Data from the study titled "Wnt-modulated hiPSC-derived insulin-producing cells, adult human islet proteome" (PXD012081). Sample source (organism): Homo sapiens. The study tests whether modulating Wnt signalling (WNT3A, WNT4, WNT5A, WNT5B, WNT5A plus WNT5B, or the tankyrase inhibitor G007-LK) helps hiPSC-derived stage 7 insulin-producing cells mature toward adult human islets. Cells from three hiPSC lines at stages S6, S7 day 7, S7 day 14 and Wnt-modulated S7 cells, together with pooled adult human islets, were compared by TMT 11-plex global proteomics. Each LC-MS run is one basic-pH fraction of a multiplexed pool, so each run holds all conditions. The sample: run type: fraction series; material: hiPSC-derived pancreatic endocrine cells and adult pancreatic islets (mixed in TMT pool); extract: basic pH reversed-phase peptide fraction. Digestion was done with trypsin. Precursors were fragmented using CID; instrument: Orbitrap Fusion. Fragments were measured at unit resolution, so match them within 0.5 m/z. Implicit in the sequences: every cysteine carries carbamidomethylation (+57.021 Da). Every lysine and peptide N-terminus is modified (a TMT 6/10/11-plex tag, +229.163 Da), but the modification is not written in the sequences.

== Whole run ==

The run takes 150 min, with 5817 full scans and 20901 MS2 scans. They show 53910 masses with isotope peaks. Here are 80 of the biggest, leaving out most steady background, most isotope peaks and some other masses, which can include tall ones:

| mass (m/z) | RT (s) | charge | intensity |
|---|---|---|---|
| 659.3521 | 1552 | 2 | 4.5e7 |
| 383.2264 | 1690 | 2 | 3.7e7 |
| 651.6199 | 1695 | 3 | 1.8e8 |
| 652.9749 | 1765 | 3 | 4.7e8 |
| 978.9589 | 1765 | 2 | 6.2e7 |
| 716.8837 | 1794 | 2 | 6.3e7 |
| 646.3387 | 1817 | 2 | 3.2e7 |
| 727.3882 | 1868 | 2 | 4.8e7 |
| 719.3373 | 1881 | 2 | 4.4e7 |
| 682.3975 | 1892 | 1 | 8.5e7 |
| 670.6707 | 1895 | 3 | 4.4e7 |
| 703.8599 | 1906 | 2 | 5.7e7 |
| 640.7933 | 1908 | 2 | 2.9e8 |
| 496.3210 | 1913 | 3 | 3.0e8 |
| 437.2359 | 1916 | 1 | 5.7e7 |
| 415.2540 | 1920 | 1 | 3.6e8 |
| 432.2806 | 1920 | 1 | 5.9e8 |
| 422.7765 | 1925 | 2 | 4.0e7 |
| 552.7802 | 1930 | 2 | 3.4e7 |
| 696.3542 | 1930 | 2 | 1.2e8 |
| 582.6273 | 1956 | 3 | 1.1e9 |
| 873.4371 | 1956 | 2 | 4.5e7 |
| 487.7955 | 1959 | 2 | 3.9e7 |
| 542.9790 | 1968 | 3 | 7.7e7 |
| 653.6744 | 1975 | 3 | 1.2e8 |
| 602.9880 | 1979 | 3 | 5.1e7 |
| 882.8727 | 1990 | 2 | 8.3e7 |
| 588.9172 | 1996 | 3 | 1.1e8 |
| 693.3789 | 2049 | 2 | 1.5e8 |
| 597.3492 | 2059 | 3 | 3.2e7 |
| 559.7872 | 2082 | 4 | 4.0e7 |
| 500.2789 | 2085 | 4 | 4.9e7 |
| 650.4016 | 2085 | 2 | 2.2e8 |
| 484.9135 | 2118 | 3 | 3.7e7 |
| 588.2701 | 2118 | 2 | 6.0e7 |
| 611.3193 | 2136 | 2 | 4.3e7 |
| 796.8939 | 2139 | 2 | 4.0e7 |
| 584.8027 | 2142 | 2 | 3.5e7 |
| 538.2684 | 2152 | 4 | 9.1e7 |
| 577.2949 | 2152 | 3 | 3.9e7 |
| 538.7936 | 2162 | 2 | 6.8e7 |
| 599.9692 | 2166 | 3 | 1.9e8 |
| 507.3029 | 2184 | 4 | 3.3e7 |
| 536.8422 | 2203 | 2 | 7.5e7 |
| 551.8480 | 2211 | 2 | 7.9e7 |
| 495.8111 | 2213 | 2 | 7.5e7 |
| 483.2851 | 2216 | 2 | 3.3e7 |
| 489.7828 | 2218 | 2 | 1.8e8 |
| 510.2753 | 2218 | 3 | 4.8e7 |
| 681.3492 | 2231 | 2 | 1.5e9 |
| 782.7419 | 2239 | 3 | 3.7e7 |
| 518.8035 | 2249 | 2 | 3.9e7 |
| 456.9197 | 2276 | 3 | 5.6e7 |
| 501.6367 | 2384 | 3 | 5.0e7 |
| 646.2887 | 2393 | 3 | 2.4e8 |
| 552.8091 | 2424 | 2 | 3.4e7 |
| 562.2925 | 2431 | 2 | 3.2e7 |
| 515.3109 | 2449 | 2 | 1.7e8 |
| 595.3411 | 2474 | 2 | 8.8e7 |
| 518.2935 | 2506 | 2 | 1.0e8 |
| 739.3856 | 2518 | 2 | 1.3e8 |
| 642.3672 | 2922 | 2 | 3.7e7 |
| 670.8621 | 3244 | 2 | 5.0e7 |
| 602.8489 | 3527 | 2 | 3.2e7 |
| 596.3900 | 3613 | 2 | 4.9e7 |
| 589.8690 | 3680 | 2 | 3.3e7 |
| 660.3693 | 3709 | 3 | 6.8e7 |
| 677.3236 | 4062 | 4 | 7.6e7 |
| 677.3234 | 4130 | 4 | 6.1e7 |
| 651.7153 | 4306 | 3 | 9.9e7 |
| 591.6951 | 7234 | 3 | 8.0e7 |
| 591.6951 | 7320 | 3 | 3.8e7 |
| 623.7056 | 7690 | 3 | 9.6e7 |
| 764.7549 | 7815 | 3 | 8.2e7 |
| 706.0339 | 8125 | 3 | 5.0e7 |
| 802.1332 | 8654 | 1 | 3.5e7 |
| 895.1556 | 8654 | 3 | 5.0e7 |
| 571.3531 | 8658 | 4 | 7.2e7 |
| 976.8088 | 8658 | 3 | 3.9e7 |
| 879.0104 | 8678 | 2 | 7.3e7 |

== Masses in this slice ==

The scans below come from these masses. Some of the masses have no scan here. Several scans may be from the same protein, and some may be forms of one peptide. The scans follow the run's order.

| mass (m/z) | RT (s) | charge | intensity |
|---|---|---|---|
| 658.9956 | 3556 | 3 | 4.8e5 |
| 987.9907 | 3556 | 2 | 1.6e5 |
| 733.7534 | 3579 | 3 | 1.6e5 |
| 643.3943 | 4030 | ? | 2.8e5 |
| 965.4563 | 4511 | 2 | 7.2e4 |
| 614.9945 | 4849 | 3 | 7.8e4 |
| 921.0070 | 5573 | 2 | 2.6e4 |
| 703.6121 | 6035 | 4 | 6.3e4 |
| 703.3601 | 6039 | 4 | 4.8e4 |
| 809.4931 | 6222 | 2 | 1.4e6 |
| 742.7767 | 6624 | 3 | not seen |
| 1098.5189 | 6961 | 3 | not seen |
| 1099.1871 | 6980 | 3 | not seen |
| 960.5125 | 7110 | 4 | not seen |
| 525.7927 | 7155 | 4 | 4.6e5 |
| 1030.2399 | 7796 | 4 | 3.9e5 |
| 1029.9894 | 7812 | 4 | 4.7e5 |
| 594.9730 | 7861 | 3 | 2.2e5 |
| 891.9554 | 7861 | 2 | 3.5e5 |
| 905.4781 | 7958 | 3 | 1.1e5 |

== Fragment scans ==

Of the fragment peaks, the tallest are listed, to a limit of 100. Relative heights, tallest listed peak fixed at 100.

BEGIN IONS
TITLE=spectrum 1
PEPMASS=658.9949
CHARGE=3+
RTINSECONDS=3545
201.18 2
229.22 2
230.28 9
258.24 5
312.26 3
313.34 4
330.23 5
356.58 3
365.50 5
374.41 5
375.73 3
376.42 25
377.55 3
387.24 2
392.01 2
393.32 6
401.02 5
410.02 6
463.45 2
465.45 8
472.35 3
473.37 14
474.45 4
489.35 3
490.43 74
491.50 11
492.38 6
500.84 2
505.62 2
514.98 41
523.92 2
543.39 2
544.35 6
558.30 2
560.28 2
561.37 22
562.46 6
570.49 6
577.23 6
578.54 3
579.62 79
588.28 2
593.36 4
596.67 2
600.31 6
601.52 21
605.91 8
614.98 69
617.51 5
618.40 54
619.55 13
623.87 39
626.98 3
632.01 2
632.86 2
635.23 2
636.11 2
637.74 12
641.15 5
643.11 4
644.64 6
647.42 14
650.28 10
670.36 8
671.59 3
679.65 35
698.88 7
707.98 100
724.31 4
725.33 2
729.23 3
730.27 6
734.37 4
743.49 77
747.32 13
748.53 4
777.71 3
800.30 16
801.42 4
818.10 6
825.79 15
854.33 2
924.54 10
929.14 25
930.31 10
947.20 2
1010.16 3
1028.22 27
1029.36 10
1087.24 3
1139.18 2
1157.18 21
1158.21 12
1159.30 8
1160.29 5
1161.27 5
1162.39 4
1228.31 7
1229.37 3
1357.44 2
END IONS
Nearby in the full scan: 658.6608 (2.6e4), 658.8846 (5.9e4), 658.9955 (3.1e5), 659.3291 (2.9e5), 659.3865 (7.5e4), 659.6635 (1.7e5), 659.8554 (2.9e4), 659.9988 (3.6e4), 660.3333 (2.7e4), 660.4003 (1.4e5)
Possible sequences:
1. YDYEEVEAEGANK (99%)
Source protein: Phosphoglucomutase-1 (PGM1, P36871)
Ion assignments: 376.42 (y1); 377.55 (y1 iso1); 393.32 (b1); 473.37 (y2-NH3); 490.43 (y2); 491.50 (y2 iso1); 514.98 (b6++); 561.37 (y3); 562.46 (y3 iso1); 579.62 (b7++); 588.28 (y9++); 600.31 (y4-H2O); 605.91 (b8-H2O++); 614.98 (b8++); 618.40 (y4); 619.55 (y4 iso1); 679.65 (b9++); 707.98 (b10++); 743.49 (b11++); 747.32 (y5); 800.30 (b4 or b12++); 929.14 (b5); 930.31 (b5 iso1); 1028.22 (b6); 1029.36 (b6 iso1); 1357.44 (b9)

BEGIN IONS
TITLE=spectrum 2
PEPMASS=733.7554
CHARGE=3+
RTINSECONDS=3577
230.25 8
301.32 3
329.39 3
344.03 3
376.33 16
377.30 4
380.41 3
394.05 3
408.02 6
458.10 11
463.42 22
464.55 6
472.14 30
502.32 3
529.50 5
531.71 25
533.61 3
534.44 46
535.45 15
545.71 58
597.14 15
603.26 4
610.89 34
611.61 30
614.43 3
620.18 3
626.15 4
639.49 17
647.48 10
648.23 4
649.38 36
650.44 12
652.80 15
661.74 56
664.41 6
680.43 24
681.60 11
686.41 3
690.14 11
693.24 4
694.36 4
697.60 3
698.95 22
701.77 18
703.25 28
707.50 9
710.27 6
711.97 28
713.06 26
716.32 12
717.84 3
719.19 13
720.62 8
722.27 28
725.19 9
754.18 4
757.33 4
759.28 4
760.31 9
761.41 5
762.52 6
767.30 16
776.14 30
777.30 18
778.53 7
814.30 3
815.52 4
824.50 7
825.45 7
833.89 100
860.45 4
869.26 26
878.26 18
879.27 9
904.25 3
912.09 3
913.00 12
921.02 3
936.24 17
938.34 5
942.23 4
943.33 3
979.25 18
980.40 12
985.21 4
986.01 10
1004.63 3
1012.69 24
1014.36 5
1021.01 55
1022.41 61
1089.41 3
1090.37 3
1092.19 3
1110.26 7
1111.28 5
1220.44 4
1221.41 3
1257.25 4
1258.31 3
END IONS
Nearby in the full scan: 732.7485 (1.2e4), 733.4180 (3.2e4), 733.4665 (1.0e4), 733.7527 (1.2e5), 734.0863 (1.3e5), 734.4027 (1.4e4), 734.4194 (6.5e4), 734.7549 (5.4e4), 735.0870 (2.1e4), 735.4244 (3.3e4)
Possible sequences:
1. VKQQFMTTQDASK (99%)
Source protein: Secretagogin (SCGN, O76038)
Ion assignments: 376.33 (y1); 377.30 (y1 iso1); 463.42 (y2); 464.55 (y2 iso1); 472.14 (b4++); 534.44 (y3); 535.45 (y3 iso1); 545.71 (b5++); 610.89 (b6++); 649.38 (y4); 650.44 (y4 iso1); 661.74 (b7++); 686.41 (b2); 711.97 (b8++); 757.33 (y11++); 760.31 (y5-NH3); 761.41 (y5-NH3 iso1); 776.14 (b9++); 833.89 (b10++); 869.26 (b11++); 878.26 (y6); 879.27 (y6 iso1); 936.24 (y12++)

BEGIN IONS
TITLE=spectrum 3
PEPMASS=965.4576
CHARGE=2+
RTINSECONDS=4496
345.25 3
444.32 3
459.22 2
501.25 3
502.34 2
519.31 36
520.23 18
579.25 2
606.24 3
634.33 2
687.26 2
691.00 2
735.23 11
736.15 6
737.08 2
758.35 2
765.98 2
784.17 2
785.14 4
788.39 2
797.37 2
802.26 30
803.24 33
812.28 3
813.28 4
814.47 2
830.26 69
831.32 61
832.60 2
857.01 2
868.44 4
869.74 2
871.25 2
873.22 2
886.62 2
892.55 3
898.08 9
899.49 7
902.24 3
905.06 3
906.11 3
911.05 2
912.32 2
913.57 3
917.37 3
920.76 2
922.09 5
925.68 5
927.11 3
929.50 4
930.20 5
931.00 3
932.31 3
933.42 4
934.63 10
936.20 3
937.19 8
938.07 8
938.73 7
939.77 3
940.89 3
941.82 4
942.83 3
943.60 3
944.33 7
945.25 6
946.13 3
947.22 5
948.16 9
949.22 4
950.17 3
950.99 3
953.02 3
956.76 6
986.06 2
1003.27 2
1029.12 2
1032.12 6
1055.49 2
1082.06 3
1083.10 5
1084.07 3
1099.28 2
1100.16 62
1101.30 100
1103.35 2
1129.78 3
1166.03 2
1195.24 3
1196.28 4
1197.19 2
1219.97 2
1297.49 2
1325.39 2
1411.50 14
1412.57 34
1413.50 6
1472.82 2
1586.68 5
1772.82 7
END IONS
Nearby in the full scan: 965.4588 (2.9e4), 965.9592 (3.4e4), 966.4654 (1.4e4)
Possible sequences:
1. DNFEYSDPVDGSISR (99%)
Source protein: Phosphoglucomutase-1 (PGM1, P36871)
Ion assignments: 519.31 (y5); 606.24 (b3); 735.23 (b4); 812.28 (y8-H2O); 813.28 (y8-NH3); 814.47 (y8-NH3 iso1); 830.26 (y8); 898.08 (b5); 1100.16 (b7); 1195.24 (y11); 1411.50 (b10)

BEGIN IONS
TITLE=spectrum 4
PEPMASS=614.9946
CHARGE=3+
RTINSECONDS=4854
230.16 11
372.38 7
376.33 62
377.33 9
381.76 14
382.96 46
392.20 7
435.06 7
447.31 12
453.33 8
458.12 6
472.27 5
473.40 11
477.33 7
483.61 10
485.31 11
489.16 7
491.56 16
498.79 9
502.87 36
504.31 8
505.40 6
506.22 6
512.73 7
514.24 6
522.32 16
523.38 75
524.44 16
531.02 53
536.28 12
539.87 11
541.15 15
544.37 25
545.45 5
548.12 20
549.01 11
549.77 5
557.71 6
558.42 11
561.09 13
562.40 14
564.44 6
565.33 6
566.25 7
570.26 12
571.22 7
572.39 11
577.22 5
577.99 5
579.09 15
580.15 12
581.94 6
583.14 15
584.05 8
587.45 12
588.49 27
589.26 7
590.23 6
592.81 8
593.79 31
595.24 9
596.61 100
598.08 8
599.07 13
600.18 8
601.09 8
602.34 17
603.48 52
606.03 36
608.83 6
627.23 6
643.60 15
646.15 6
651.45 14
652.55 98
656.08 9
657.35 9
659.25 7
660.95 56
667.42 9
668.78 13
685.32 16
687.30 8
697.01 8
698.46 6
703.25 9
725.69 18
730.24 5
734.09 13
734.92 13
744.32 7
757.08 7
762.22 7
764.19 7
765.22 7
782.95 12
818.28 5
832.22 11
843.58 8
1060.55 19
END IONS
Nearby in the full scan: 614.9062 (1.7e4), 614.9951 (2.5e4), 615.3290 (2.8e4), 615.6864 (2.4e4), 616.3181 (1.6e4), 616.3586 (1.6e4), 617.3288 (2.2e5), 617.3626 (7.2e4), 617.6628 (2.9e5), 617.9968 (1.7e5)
Possible sequences:
1. TGTLTENNMEFK (99%)
Source protein: Phospholipid-transporting ATPase IH (ATP11A, P98196)
Ion assignments: 376.33 (y1); 377.33 (y1 iso1); 392.20 (y4++); 523.38 (y2); 524.44 (y2 iso1); 531.02 (b8++); 587.45 (b9-H2O++); 596.61 (b9++); 602.34 (b4); 652.55 (y3); 660.95 (b10++); 757.08 (y11++); 1060.55 (b8)

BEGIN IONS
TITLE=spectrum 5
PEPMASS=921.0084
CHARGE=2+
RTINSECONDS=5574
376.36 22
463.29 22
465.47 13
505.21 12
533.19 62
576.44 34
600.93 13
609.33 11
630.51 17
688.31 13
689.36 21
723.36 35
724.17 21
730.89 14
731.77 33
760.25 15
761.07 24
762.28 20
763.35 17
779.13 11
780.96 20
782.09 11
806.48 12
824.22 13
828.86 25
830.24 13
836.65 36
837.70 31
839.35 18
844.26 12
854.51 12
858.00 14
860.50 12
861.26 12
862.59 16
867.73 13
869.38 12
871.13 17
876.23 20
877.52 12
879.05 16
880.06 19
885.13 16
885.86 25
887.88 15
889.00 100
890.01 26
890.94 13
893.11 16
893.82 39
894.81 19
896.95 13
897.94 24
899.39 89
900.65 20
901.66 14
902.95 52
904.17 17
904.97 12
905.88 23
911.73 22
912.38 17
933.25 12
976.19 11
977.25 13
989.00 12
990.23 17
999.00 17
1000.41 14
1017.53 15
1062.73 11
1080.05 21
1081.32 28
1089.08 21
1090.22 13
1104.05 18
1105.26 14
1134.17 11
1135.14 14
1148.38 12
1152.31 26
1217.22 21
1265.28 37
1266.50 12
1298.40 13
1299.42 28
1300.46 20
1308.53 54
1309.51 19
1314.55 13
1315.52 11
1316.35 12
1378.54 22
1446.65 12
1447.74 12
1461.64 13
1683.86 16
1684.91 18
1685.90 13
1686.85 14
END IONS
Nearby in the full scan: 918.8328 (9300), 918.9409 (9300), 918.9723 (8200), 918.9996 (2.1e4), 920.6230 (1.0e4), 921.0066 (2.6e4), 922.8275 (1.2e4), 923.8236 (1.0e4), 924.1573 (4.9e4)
Possible sequences:
1. TSDGSFQEAIISK (99%)
Source protein: AT-rich interactive domain-containing protein 4A (ARID4A, P29374)
Ion assignments: 376.36 (y1); 463.29 (y2); 505.21 (a3); 533.19 (b3); 576.44 (y3); 689.36 (y4); 760.25 (y5); 824.22 (b6); 1017.53 (y7); 1081.32 (b8); 1152.31 (b9); 1265.28 (b10); 1308.53 (y10); 1309.51 (y10 iso1); 1378.54 (b11)

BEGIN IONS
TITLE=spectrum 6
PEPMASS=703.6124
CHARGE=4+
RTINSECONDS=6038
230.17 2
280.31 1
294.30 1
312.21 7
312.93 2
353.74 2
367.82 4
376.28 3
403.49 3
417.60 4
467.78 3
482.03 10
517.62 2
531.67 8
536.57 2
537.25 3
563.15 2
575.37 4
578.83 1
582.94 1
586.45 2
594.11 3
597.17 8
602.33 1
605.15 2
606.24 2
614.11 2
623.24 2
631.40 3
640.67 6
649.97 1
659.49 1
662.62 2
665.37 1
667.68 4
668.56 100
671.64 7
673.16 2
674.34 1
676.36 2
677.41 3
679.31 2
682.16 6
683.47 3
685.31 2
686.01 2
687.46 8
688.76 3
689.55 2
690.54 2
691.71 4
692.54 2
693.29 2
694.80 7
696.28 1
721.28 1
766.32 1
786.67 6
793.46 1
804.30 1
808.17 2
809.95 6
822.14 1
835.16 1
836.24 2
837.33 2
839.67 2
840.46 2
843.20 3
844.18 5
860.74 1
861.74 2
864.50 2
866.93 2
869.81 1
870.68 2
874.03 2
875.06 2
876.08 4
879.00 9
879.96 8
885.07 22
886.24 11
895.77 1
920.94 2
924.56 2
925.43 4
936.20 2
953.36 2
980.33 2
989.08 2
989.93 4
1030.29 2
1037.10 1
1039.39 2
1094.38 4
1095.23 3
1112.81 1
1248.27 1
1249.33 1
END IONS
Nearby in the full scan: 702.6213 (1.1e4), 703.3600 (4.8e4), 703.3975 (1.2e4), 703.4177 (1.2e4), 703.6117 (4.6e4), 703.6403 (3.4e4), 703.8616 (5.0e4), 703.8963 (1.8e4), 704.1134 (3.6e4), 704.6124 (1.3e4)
Possible sequences:
1. KFVEVMSEYNATQSDYRER via the M+1 peak (99%)
Source protein: Syntaxin-1A (STX1A, Q16623)
Ion assignments: 312.21 (y4++); 367.82 (b2++); 482.03 (b4++); 531.67 (b5++); 597.17 (b6++); 623.24 (y4); 687.46 (y17-NH3+++ or y17-H2O+++); 786.67 (b9++); 809.95 (y13++); 879.00 (b11++)

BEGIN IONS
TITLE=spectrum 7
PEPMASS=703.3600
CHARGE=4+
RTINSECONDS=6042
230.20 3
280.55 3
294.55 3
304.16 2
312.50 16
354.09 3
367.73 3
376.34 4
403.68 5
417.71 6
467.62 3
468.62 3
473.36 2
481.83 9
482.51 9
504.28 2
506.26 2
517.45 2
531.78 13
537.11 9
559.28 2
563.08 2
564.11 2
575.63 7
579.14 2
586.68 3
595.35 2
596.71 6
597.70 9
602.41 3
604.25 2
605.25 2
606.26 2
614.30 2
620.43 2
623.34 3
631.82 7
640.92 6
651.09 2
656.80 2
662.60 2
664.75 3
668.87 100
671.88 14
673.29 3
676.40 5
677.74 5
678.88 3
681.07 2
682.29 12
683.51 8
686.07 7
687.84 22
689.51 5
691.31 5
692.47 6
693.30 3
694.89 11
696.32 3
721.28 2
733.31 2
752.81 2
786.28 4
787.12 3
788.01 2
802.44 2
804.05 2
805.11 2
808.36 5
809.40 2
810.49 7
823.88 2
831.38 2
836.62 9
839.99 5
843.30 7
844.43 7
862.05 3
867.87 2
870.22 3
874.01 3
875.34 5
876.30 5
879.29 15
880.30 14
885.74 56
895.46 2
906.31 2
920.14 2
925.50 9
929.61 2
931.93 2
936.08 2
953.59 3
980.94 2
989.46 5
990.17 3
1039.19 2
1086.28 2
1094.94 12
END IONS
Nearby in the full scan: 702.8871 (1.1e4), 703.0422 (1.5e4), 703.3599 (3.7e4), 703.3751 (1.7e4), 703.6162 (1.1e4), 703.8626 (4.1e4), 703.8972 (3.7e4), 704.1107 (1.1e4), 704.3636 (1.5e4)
Possible sequences:
1. KFVEVMSEYNATQSDYRER (99%)
Source protein: Syntaxin-1A (STX1A, Q16623)
Ion assignments: 304.16 (y2); 312.50 (y4++); 481.83 (b4++); 531.78 (b5++); 623.34 (y4); 836.62 (b17+++); 879.29 (b11++); 953.59 (y7); 1094.94 (b15++)

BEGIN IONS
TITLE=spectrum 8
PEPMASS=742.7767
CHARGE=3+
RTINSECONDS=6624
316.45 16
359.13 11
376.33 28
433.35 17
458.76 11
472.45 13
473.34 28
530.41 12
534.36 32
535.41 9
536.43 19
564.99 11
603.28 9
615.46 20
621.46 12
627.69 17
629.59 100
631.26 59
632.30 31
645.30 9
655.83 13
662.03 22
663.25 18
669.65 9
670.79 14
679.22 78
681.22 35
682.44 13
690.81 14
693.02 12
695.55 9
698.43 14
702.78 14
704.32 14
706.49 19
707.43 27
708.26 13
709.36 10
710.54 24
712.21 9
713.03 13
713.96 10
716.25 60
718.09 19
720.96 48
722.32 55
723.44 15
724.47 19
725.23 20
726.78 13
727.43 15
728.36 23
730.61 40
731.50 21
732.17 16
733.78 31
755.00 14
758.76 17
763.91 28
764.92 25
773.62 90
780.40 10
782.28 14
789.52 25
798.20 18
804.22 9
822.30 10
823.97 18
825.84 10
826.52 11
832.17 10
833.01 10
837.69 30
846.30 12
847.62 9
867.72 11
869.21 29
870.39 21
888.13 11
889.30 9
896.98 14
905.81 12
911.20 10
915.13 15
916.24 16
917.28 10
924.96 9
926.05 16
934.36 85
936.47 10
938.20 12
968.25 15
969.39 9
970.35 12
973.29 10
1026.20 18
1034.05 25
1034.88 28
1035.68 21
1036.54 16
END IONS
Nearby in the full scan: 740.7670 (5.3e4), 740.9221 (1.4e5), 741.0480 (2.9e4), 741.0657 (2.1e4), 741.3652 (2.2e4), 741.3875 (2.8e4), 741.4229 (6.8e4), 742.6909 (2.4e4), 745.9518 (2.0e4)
Possible sequences:
1. GKLSVQGEVSTFTGK via the M+1 peak (99%)
Source protein: Malectin (MLEC, Q14165)
Ion assignments: 376.33 (y1); 433.35 (y2); 534.36 (y3); 535.41 (y3 iso1); 564.99 (b7++); 629.59 (b8++); 679.22 (b9++); 681.22 (y4); 722.32 (b10++); 782.28 (y5); 896.98 (b13++)

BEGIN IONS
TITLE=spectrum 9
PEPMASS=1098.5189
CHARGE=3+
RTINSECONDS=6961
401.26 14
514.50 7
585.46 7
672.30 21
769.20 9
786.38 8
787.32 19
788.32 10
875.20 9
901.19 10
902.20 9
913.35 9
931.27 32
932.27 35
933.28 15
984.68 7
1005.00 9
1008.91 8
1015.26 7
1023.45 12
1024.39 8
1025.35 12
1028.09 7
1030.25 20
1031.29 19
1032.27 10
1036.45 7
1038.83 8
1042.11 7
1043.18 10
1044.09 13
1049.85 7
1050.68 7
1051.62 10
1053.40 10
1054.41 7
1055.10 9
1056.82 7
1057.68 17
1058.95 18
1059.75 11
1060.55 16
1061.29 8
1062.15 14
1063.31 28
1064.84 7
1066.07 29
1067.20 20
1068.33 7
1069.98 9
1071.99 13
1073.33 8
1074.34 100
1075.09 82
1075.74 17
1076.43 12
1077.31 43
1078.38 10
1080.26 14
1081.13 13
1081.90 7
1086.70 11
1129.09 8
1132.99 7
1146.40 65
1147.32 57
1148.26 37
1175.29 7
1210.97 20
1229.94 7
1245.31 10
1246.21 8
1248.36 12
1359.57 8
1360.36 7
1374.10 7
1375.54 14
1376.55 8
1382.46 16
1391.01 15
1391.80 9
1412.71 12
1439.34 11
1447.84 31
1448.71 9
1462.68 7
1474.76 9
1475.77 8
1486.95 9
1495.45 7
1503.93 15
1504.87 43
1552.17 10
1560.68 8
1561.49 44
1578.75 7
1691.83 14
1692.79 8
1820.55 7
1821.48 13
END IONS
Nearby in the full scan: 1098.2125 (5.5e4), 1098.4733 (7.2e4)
Possible sequences:
1. QNSLNDEGCQSDLEDNVSQGSSDALLLR (99%)
Source protein: BTB/POZ domain-containing protein KCTD8 (KCTD8, Q6ZWB6)
Ion assignments: 401.26 (y3); 585.46 (y5); 672.30 (b4); 769.20 (b5-NH3 or y7-H2O); 786.38 (b5); 787.32 (y7); 788.32 (y7 iso1); 901.19 (b6); 913.35 (y9-H2O); 931.27 (y9); 1030.25 (b7); 1074.34 (b17++); 1146.40 (y11); 1147.32 (y11 iso1); 1359.57 (y13); 1375.54 (b10); 1376.55 (b10 iso1); 1462.68 (b11); 1474.76 (y14); 1475.77 (y14 iso1); 1503.93 (b26++)

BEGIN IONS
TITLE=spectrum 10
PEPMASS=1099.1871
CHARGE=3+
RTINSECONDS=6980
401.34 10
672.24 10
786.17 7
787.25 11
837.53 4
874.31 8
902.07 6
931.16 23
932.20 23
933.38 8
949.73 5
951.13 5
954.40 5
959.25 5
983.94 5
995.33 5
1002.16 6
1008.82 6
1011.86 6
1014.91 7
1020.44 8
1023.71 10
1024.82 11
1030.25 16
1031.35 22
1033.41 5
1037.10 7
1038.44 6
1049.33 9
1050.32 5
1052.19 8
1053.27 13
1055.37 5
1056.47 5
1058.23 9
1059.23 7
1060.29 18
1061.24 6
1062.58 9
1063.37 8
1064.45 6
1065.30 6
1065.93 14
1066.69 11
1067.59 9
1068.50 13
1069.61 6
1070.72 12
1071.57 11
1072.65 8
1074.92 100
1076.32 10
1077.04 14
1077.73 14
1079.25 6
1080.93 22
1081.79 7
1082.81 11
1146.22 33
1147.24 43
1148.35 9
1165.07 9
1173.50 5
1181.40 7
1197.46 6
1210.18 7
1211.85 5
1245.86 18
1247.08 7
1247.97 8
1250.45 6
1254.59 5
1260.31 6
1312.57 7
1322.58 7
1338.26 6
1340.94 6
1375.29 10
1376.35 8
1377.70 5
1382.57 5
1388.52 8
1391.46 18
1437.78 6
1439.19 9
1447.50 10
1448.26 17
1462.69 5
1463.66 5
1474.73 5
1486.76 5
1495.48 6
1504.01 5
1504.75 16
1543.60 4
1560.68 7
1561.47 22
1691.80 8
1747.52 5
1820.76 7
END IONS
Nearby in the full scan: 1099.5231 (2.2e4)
Possible sequences:
1. QNSLN(deam)DEGCQSDLEDNVSQGSSDALLLR via the M+1 peak (30%)
2. QNSLNDEGCQSDLEDNVSQGSSDALLLR via the M+2 peak (30%)
3. QN(deam)SLNDEGCQSDLEDNVSQGSSDALLLR via the M+1 peak (15%)
4. QNSLNDEGCQ(deam)SDLEDNVSQGSSDALLLR via the M+1 peak (5%)
5. anything else (20%)
Deamidation and a 13C precursor both add about 1 Da.
Source protein: BTB/POZ domain-containing protein KCTD8 (KCTD8, Q6ZWB6)
Ion assignments (first sequence): 401.34 (y3); 672.24 (b4); 787.25 (y7 or b5); 874.31 (y8); 931.16 (y9); 1023.71 (y19++); 1031.35 (b7); 1060.29 (a8); 1065.93 (b17-H2O++); 1074.92 (b17++); 1146.22 (y11); 1391.46 (b24++); 1447.50 (b25++); 1474.73 (y14); 1504.01 (b26++); 1561.47 (b12-NH3); 1691.80 (b13); 1820.76 (b14)

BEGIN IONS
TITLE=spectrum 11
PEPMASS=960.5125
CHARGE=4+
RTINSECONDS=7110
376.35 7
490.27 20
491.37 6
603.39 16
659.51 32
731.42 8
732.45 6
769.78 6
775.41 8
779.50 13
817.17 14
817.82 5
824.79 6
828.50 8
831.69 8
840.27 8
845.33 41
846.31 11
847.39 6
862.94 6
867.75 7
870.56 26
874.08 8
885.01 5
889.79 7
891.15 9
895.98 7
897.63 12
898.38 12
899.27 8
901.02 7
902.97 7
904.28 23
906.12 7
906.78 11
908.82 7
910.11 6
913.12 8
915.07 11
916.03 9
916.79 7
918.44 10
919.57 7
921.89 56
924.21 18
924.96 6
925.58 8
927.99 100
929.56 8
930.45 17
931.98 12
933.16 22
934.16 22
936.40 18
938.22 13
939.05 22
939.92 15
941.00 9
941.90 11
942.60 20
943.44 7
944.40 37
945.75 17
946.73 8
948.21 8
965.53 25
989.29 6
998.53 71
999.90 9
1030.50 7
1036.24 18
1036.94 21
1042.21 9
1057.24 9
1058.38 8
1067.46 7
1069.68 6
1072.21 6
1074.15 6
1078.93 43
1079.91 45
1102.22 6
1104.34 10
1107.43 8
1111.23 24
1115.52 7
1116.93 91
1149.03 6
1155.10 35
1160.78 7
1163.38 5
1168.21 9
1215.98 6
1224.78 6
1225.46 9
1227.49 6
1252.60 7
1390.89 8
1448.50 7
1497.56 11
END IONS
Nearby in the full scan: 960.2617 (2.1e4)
Possible sequences:
1. EKEKDGETSGSQEDQLCTALVNQLNK via the M+1 peak (70%)
2. EKEKDGETSGSQEDQ(deam)LCTALVNQLNK (10%)
3. anything else (20%)
Deamidation and a 13C precursor both add about 1 Da.
Source protein: E3 ubiquitin-protein ligase UBR4 (UBR4, Q5T4S7), if the peptide is right
Ion assignments (first sequence): 490.27 (y2); 491.37 (y2 iso1); 603.39 (y3); 659.51 (b5++); 731.42 (y4); 779.50 (b15+++); 845.33 (y5 or b3); 870.56 (b17+++); 904.28 (b18+++); 918.44 (b11++); 927.99 (b19+++); 938.22 (y14++); 944.40 (y6); 965.53 (b20+++); 998.53 (y23+++ or b21+++); 1074.15 (y17++); 1104.34 (b14++); 1116.93 (b24+++); 1155.10 (b25+++); 1168.21 (y19++); 1225.46 (b16++); 1497.56 (y23++ or b21++)

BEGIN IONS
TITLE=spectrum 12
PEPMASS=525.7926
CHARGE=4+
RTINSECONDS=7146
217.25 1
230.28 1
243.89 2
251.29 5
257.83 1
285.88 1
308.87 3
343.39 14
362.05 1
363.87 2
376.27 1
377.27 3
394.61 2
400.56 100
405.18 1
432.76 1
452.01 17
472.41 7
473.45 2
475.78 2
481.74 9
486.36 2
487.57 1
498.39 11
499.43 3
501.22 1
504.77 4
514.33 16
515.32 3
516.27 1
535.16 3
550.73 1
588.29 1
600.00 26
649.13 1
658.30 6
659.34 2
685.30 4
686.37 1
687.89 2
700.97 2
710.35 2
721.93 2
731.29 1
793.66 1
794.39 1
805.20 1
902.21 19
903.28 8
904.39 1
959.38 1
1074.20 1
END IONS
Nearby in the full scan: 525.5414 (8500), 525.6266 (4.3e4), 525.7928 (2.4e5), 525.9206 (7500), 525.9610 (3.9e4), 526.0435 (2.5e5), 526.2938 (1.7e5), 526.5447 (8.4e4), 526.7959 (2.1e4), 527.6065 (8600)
Possible sequences:
1. FHPDKDPFCPILR (99%)
Source protein: P2X purinoceptor 3 (P2RX3, P56373)
Ion assignments: 363.87 (b4++); 377.27 (b1); 400.56 (b6+++); 452.01 (y7++); 481.74 (b8+++); 498.39 (y4); 499.43 (y4 iso1); 514.33 (b2); 515.32 (b2 iso1); 535.16 (b9+++); 600.00 (b6++); 658.30 (y5); 659.34 (y5 iso1); 687.89 (y9++)

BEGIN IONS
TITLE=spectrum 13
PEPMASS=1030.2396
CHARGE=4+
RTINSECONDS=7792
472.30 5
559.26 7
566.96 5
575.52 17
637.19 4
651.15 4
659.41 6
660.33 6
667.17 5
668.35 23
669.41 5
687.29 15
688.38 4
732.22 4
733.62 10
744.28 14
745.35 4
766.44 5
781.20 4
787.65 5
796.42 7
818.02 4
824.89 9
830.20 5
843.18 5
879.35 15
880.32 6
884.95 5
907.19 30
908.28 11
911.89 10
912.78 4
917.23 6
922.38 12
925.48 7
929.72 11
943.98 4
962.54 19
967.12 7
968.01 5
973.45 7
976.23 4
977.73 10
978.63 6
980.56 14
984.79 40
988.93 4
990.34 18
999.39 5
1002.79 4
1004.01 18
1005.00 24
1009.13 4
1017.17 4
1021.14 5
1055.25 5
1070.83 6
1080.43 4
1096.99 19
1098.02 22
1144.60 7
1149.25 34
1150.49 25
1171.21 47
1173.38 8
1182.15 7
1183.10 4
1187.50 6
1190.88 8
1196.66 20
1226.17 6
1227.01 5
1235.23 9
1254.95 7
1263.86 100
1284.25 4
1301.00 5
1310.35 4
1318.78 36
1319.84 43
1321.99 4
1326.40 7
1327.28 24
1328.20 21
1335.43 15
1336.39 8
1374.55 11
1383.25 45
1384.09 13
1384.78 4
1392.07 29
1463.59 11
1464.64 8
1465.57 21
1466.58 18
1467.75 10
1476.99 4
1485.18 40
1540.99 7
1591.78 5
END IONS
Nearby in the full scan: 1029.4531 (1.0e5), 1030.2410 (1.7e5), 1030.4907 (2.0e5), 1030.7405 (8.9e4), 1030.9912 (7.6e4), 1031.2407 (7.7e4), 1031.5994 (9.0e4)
Possible sequences:
1. NQSQGYNQWQQGQFWGQ(deam)KPWSQHYHQGYY (45%)
2. NQSQGYNQWQQGQFWGQKPWSQHYHQGYY via the M+1 peak (40%)
3. NQSQGYNQWQQGQFWGQKPWSQ(deam)HYHQGYY (10%)
Source protein: Heterogeneous nuclear ribonucleoprotein U (HNRNPU, Q00839)
Ion assignments (first sequence): 559.26 (b3); 667.17 (y5); 668.35 (b9++); 687.29 (b4); 688.38 (b4 iso1); 744.28 (b5); 745.35 (b5 iso1); 824.89 (b12++); 830.20 (y6); 907.19 (b6); 908.28 (b6 iso1); 911.89 (y12++); 962.54 (b14++); 967.12 (y7); 968.01 (y7 iso1); 990.34 (y21+++); 1005.00 (y14++); 1096.99 (b23+++); 1098.02 (y15++); 1149.25 (b8); 1171.21 (y16++); 1235.23 (y17++); 1263.86 (y18++); 1327.28 (b18++); 1335.43 (b9); 1336.39 (b9 iso1); 1383.25 (y20-H2O++); 1392.07 (y20++); 1463.59 (b10); 1464.64 (b10 iso1); 1465.57 (y11); 1466.58 (y11 iso1); 1485.18 (y21++)

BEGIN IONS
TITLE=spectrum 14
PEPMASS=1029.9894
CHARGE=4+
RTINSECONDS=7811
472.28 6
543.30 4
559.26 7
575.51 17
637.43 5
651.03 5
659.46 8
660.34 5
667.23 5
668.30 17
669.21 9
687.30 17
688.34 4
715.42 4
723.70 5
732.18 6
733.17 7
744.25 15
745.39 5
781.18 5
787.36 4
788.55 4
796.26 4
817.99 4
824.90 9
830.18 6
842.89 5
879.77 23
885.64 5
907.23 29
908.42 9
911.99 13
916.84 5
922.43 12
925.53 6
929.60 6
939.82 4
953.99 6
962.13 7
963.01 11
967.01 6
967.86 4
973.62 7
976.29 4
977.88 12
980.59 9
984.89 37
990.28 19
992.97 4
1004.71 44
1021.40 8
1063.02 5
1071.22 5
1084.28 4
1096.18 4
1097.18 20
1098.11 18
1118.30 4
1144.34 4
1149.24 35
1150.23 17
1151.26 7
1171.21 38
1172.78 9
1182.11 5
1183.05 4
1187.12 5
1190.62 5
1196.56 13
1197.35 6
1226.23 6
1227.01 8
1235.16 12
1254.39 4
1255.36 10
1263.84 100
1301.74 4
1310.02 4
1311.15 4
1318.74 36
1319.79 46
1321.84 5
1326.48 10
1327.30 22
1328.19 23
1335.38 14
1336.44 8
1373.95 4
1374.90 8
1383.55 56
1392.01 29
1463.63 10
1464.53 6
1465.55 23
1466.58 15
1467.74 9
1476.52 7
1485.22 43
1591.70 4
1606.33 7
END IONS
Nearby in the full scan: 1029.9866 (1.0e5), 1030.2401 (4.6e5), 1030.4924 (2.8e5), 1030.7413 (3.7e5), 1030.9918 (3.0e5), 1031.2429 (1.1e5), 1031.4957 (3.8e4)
Possible sequences:
1. NQSQGYNQWQQGQFWGQKPWSQHYHQGYY (99%)
Source protein: Heterogeneous nuclear ribonucleoprotein U (HNRNPU, Q00839)
Ion assignments: 472.28 (b2); 559.26 (b3); 667.23 (y5); 668.30 (b9++); 687.30 (b4); 688.34 (b4 iso1); 744.25 (b5); 745.39 (b5 iso1); 824.90 (b12++); 830.18 (y6); 907.23 (b6); 908.42 (b6 iso1); 911.99 (y12++); 990.28 (y21+++); 1004.71 (y14++); 1021.40 (b7); 1097.18 (y15++); 1149.24 (b8); 1150.23 (b8 iso1); 1171.21 (y16++); 1196.56 (b25+++); 1235.16 (y17++); 1263.84 (y18++); 1326.48 (b18++); 1335.38 (b9); 1336.44 (b9 iso1); 1374.90 (b19++); 1392.01 (y20++); 1463.63 (b10); 1464.53 (b10 iso1); 1465.55 (y11); 1466.58 (y11 iso1); 1591.70 (b11)

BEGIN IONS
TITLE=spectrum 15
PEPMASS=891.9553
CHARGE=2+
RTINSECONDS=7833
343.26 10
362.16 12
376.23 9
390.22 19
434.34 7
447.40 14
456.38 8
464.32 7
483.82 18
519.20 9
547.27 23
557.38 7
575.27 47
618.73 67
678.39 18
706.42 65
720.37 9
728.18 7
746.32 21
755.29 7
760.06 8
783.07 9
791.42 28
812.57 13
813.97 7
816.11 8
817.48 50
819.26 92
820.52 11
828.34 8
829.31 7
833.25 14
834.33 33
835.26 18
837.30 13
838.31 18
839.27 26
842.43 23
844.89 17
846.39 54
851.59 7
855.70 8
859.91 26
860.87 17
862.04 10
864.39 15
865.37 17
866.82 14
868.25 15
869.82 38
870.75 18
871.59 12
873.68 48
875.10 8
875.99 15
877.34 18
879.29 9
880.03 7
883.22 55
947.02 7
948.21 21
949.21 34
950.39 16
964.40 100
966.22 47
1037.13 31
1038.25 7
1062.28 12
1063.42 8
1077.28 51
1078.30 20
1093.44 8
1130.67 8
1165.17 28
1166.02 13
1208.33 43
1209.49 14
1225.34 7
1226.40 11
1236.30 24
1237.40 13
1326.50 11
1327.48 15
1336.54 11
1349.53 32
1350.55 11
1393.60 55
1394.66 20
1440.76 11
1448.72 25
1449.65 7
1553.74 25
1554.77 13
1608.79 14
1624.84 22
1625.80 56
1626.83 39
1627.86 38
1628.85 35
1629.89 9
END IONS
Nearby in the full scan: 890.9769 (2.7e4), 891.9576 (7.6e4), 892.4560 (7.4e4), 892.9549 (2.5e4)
Possible sequences:
1. CGQMIFAQALVCR (99%)
Source protein: Cysteine protease ATG4B (ATG4B, Q9Y4P1)
Ion assignments: 362.16 (a1); 390.22 (b1); 547.27 (y4); 557.38 (b3-H2O); 575.27 (b3); 706.42 (b4); 728.18 (y6-H2O); 746.32 (y6); 791.42 (a5); 817.48 (y7); 819.26 (b5); 883.22 (parent-H2O++); 948.21 (b6-H2O); 964.40 (y8); 966.22 (b6); 1077.28 (y9); 1078.30 (y9 iso1); 1208.33 (y10); 1209.49 (y10 iso1); 1236.30 (b9); 1237.40 (b9 iso1); 1336.54 (y11); 1349.53 (b10); 1350.55 (b10 iso1); 1393.60 (y12); 1394.66 (y12 iso1); 1448.72 (b11); 1449.65 (b11 iso1); 1608.79 (b12)

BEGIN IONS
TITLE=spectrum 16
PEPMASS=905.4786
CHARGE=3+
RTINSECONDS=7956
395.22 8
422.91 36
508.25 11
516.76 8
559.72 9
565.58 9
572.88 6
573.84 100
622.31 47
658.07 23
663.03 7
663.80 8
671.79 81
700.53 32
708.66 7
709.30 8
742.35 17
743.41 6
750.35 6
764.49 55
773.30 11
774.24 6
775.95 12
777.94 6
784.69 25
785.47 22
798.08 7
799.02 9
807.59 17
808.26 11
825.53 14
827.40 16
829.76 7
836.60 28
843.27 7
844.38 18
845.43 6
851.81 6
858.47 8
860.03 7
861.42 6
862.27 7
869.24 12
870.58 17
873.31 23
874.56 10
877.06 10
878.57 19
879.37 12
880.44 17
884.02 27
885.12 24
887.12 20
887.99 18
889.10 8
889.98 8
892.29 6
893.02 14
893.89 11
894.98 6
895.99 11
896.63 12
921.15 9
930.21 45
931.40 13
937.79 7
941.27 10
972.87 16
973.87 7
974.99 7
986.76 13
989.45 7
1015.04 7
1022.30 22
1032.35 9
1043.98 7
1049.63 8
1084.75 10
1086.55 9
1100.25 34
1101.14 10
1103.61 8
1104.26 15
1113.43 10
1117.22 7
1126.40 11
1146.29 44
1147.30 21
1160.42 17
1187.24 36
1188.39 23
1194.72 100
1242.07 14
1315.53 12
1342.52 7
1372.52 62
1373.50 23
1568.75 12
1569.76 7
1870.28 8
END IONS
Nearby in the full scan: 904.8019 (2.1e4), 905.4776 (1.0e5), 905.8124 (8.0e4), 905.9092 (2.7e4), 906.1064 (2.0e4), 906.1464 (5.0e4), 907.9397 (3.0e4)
Possible sequences:
1. KAADMGNPVGQSGLGMAYLYGR (99%)
Source protein: Protein sel-1 homolog 1 (SEL1L, Q9UBV2)
Ion assignments: 422.91 (b4++); 516.76 (b6++); 573.84 (b7++); 622.31 (b8++); 658.07 (y12++ or b2); 671.79 (b9++); 700.53 (b10++); 742.35 (y6); 743.41 (y6 iso1); 764.49 (b11++); 784.69 (y15++); 807.59 (b12++); 827.40 (b13-H2O++ or b4-NH3); 836.60 (b13++); 844.38 (b4); 845.43 (b4 iso1); 861.42 (y17-H2O++); 870.58 (y17++); 873.31 (y7); 893.02 (b14++); 921.15 (b15++); 930.21 (y8); 931.40 (y8 iso1); 986.76 (b16++); 1022.30 (b17++); 1032.35 (b6); 1100.25 (y10); 1101.14 (y10 iso1); 1104.26 (b18++); 1146.29 (b7); 1147.30 (b7 iso1); 1160.42 (b19++); 1187.24 (y11); 1188.39 (y11 iso1); 1242.07 (b20++); 1315.53 (y12); 1342.52 (b9); 1372.52 (y13); 1373.50 (y13 iso1); 1568.75 (y15); 1569.76 (y15 iso1)

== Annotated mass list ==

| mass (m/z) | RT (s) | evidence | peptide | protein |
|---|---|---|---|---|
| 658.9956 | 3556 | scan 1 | YDYEEVEAEGANK | PGM1 |
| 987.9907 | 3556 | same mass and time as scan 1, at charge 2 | YDYEEVEAEGANK | PGM1 |
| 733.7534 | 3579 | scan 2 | VKQQFMTTQDASK | SCGN |
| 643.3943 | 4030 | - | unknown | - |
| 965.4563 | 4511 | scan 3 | DNFEYSDPVDGSISR | PGM1 |
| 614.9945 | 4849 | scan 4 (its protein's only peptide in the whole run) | TGTLTENNMEFK | ATP11A (rests on one peptide) |
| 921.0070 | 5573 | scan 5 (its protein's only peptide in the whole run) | TSDGSFQEAIISK | ARID4A (rests on one peptide) |
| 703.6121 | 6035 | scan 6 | KFVEVMSEYNATQSDYRER via the M+1 peak | STX1A |
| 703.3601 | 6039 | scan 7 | KFVEVMSEYNATQSDYRER | STX1A |
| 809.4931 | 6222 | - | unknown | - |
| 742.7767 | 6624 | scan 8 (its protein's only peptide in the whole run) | GKLSVQGEVSTFTGK via the M+1 peak | MLEC (rests on one peptide) |
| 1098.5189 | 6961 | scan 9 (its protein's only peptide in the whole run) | QNSLNDEGCQSDLEDNVSQGSSDALLLR | KCTD8 (rests on one peptide) |
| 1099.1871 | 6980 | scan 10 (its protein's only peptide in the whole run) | QNSLN(deam)DEGCQSDLEDNVSQGSSDALLLR via the M+1 peak (uncertain) | KCTD8 (rests on one peptide) |
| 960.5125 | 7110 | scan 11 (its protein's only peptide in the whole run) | EKEKDGETSGSQEDQLCTALVNQLNK via the M+1 peak (uncertain) | UBR4, if the peptide is right (rests on one peptide) |
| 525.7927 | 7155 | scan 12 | FHPDKDPFCPILR | P2RX3 |
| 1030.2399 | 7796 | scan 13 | NQSQGYNQWQQGQFWGQ(deam)KPWSQHYHQGYY (modification uncertain) | HNRNPU |
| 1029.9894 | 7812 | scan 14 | NQSQGYNQWQQGQFWGQKPWSQHYHQGYY | HNRNPU |
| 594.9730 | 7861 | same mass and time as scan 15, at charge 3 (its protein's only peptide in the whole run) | CGQMIFAQALVCR | ATG4B (rests on one peptide) |
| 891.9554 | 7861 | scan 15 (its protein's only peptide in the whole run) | CGQMIFAQALVCR | ATG4B (rests on one peptide) |
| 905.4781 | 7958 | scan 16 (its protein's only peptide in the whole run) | KAADMGNPVGQSGLGMAYLYGR | SEL1L (rests on one peptide) |

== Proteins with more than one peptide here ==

- Scans 1 and 3: 2 peptides of Phosphoglucomutase-1 (PGM1, P36871). These scans cover residues 428-440 and 472-486 of its 562 residues.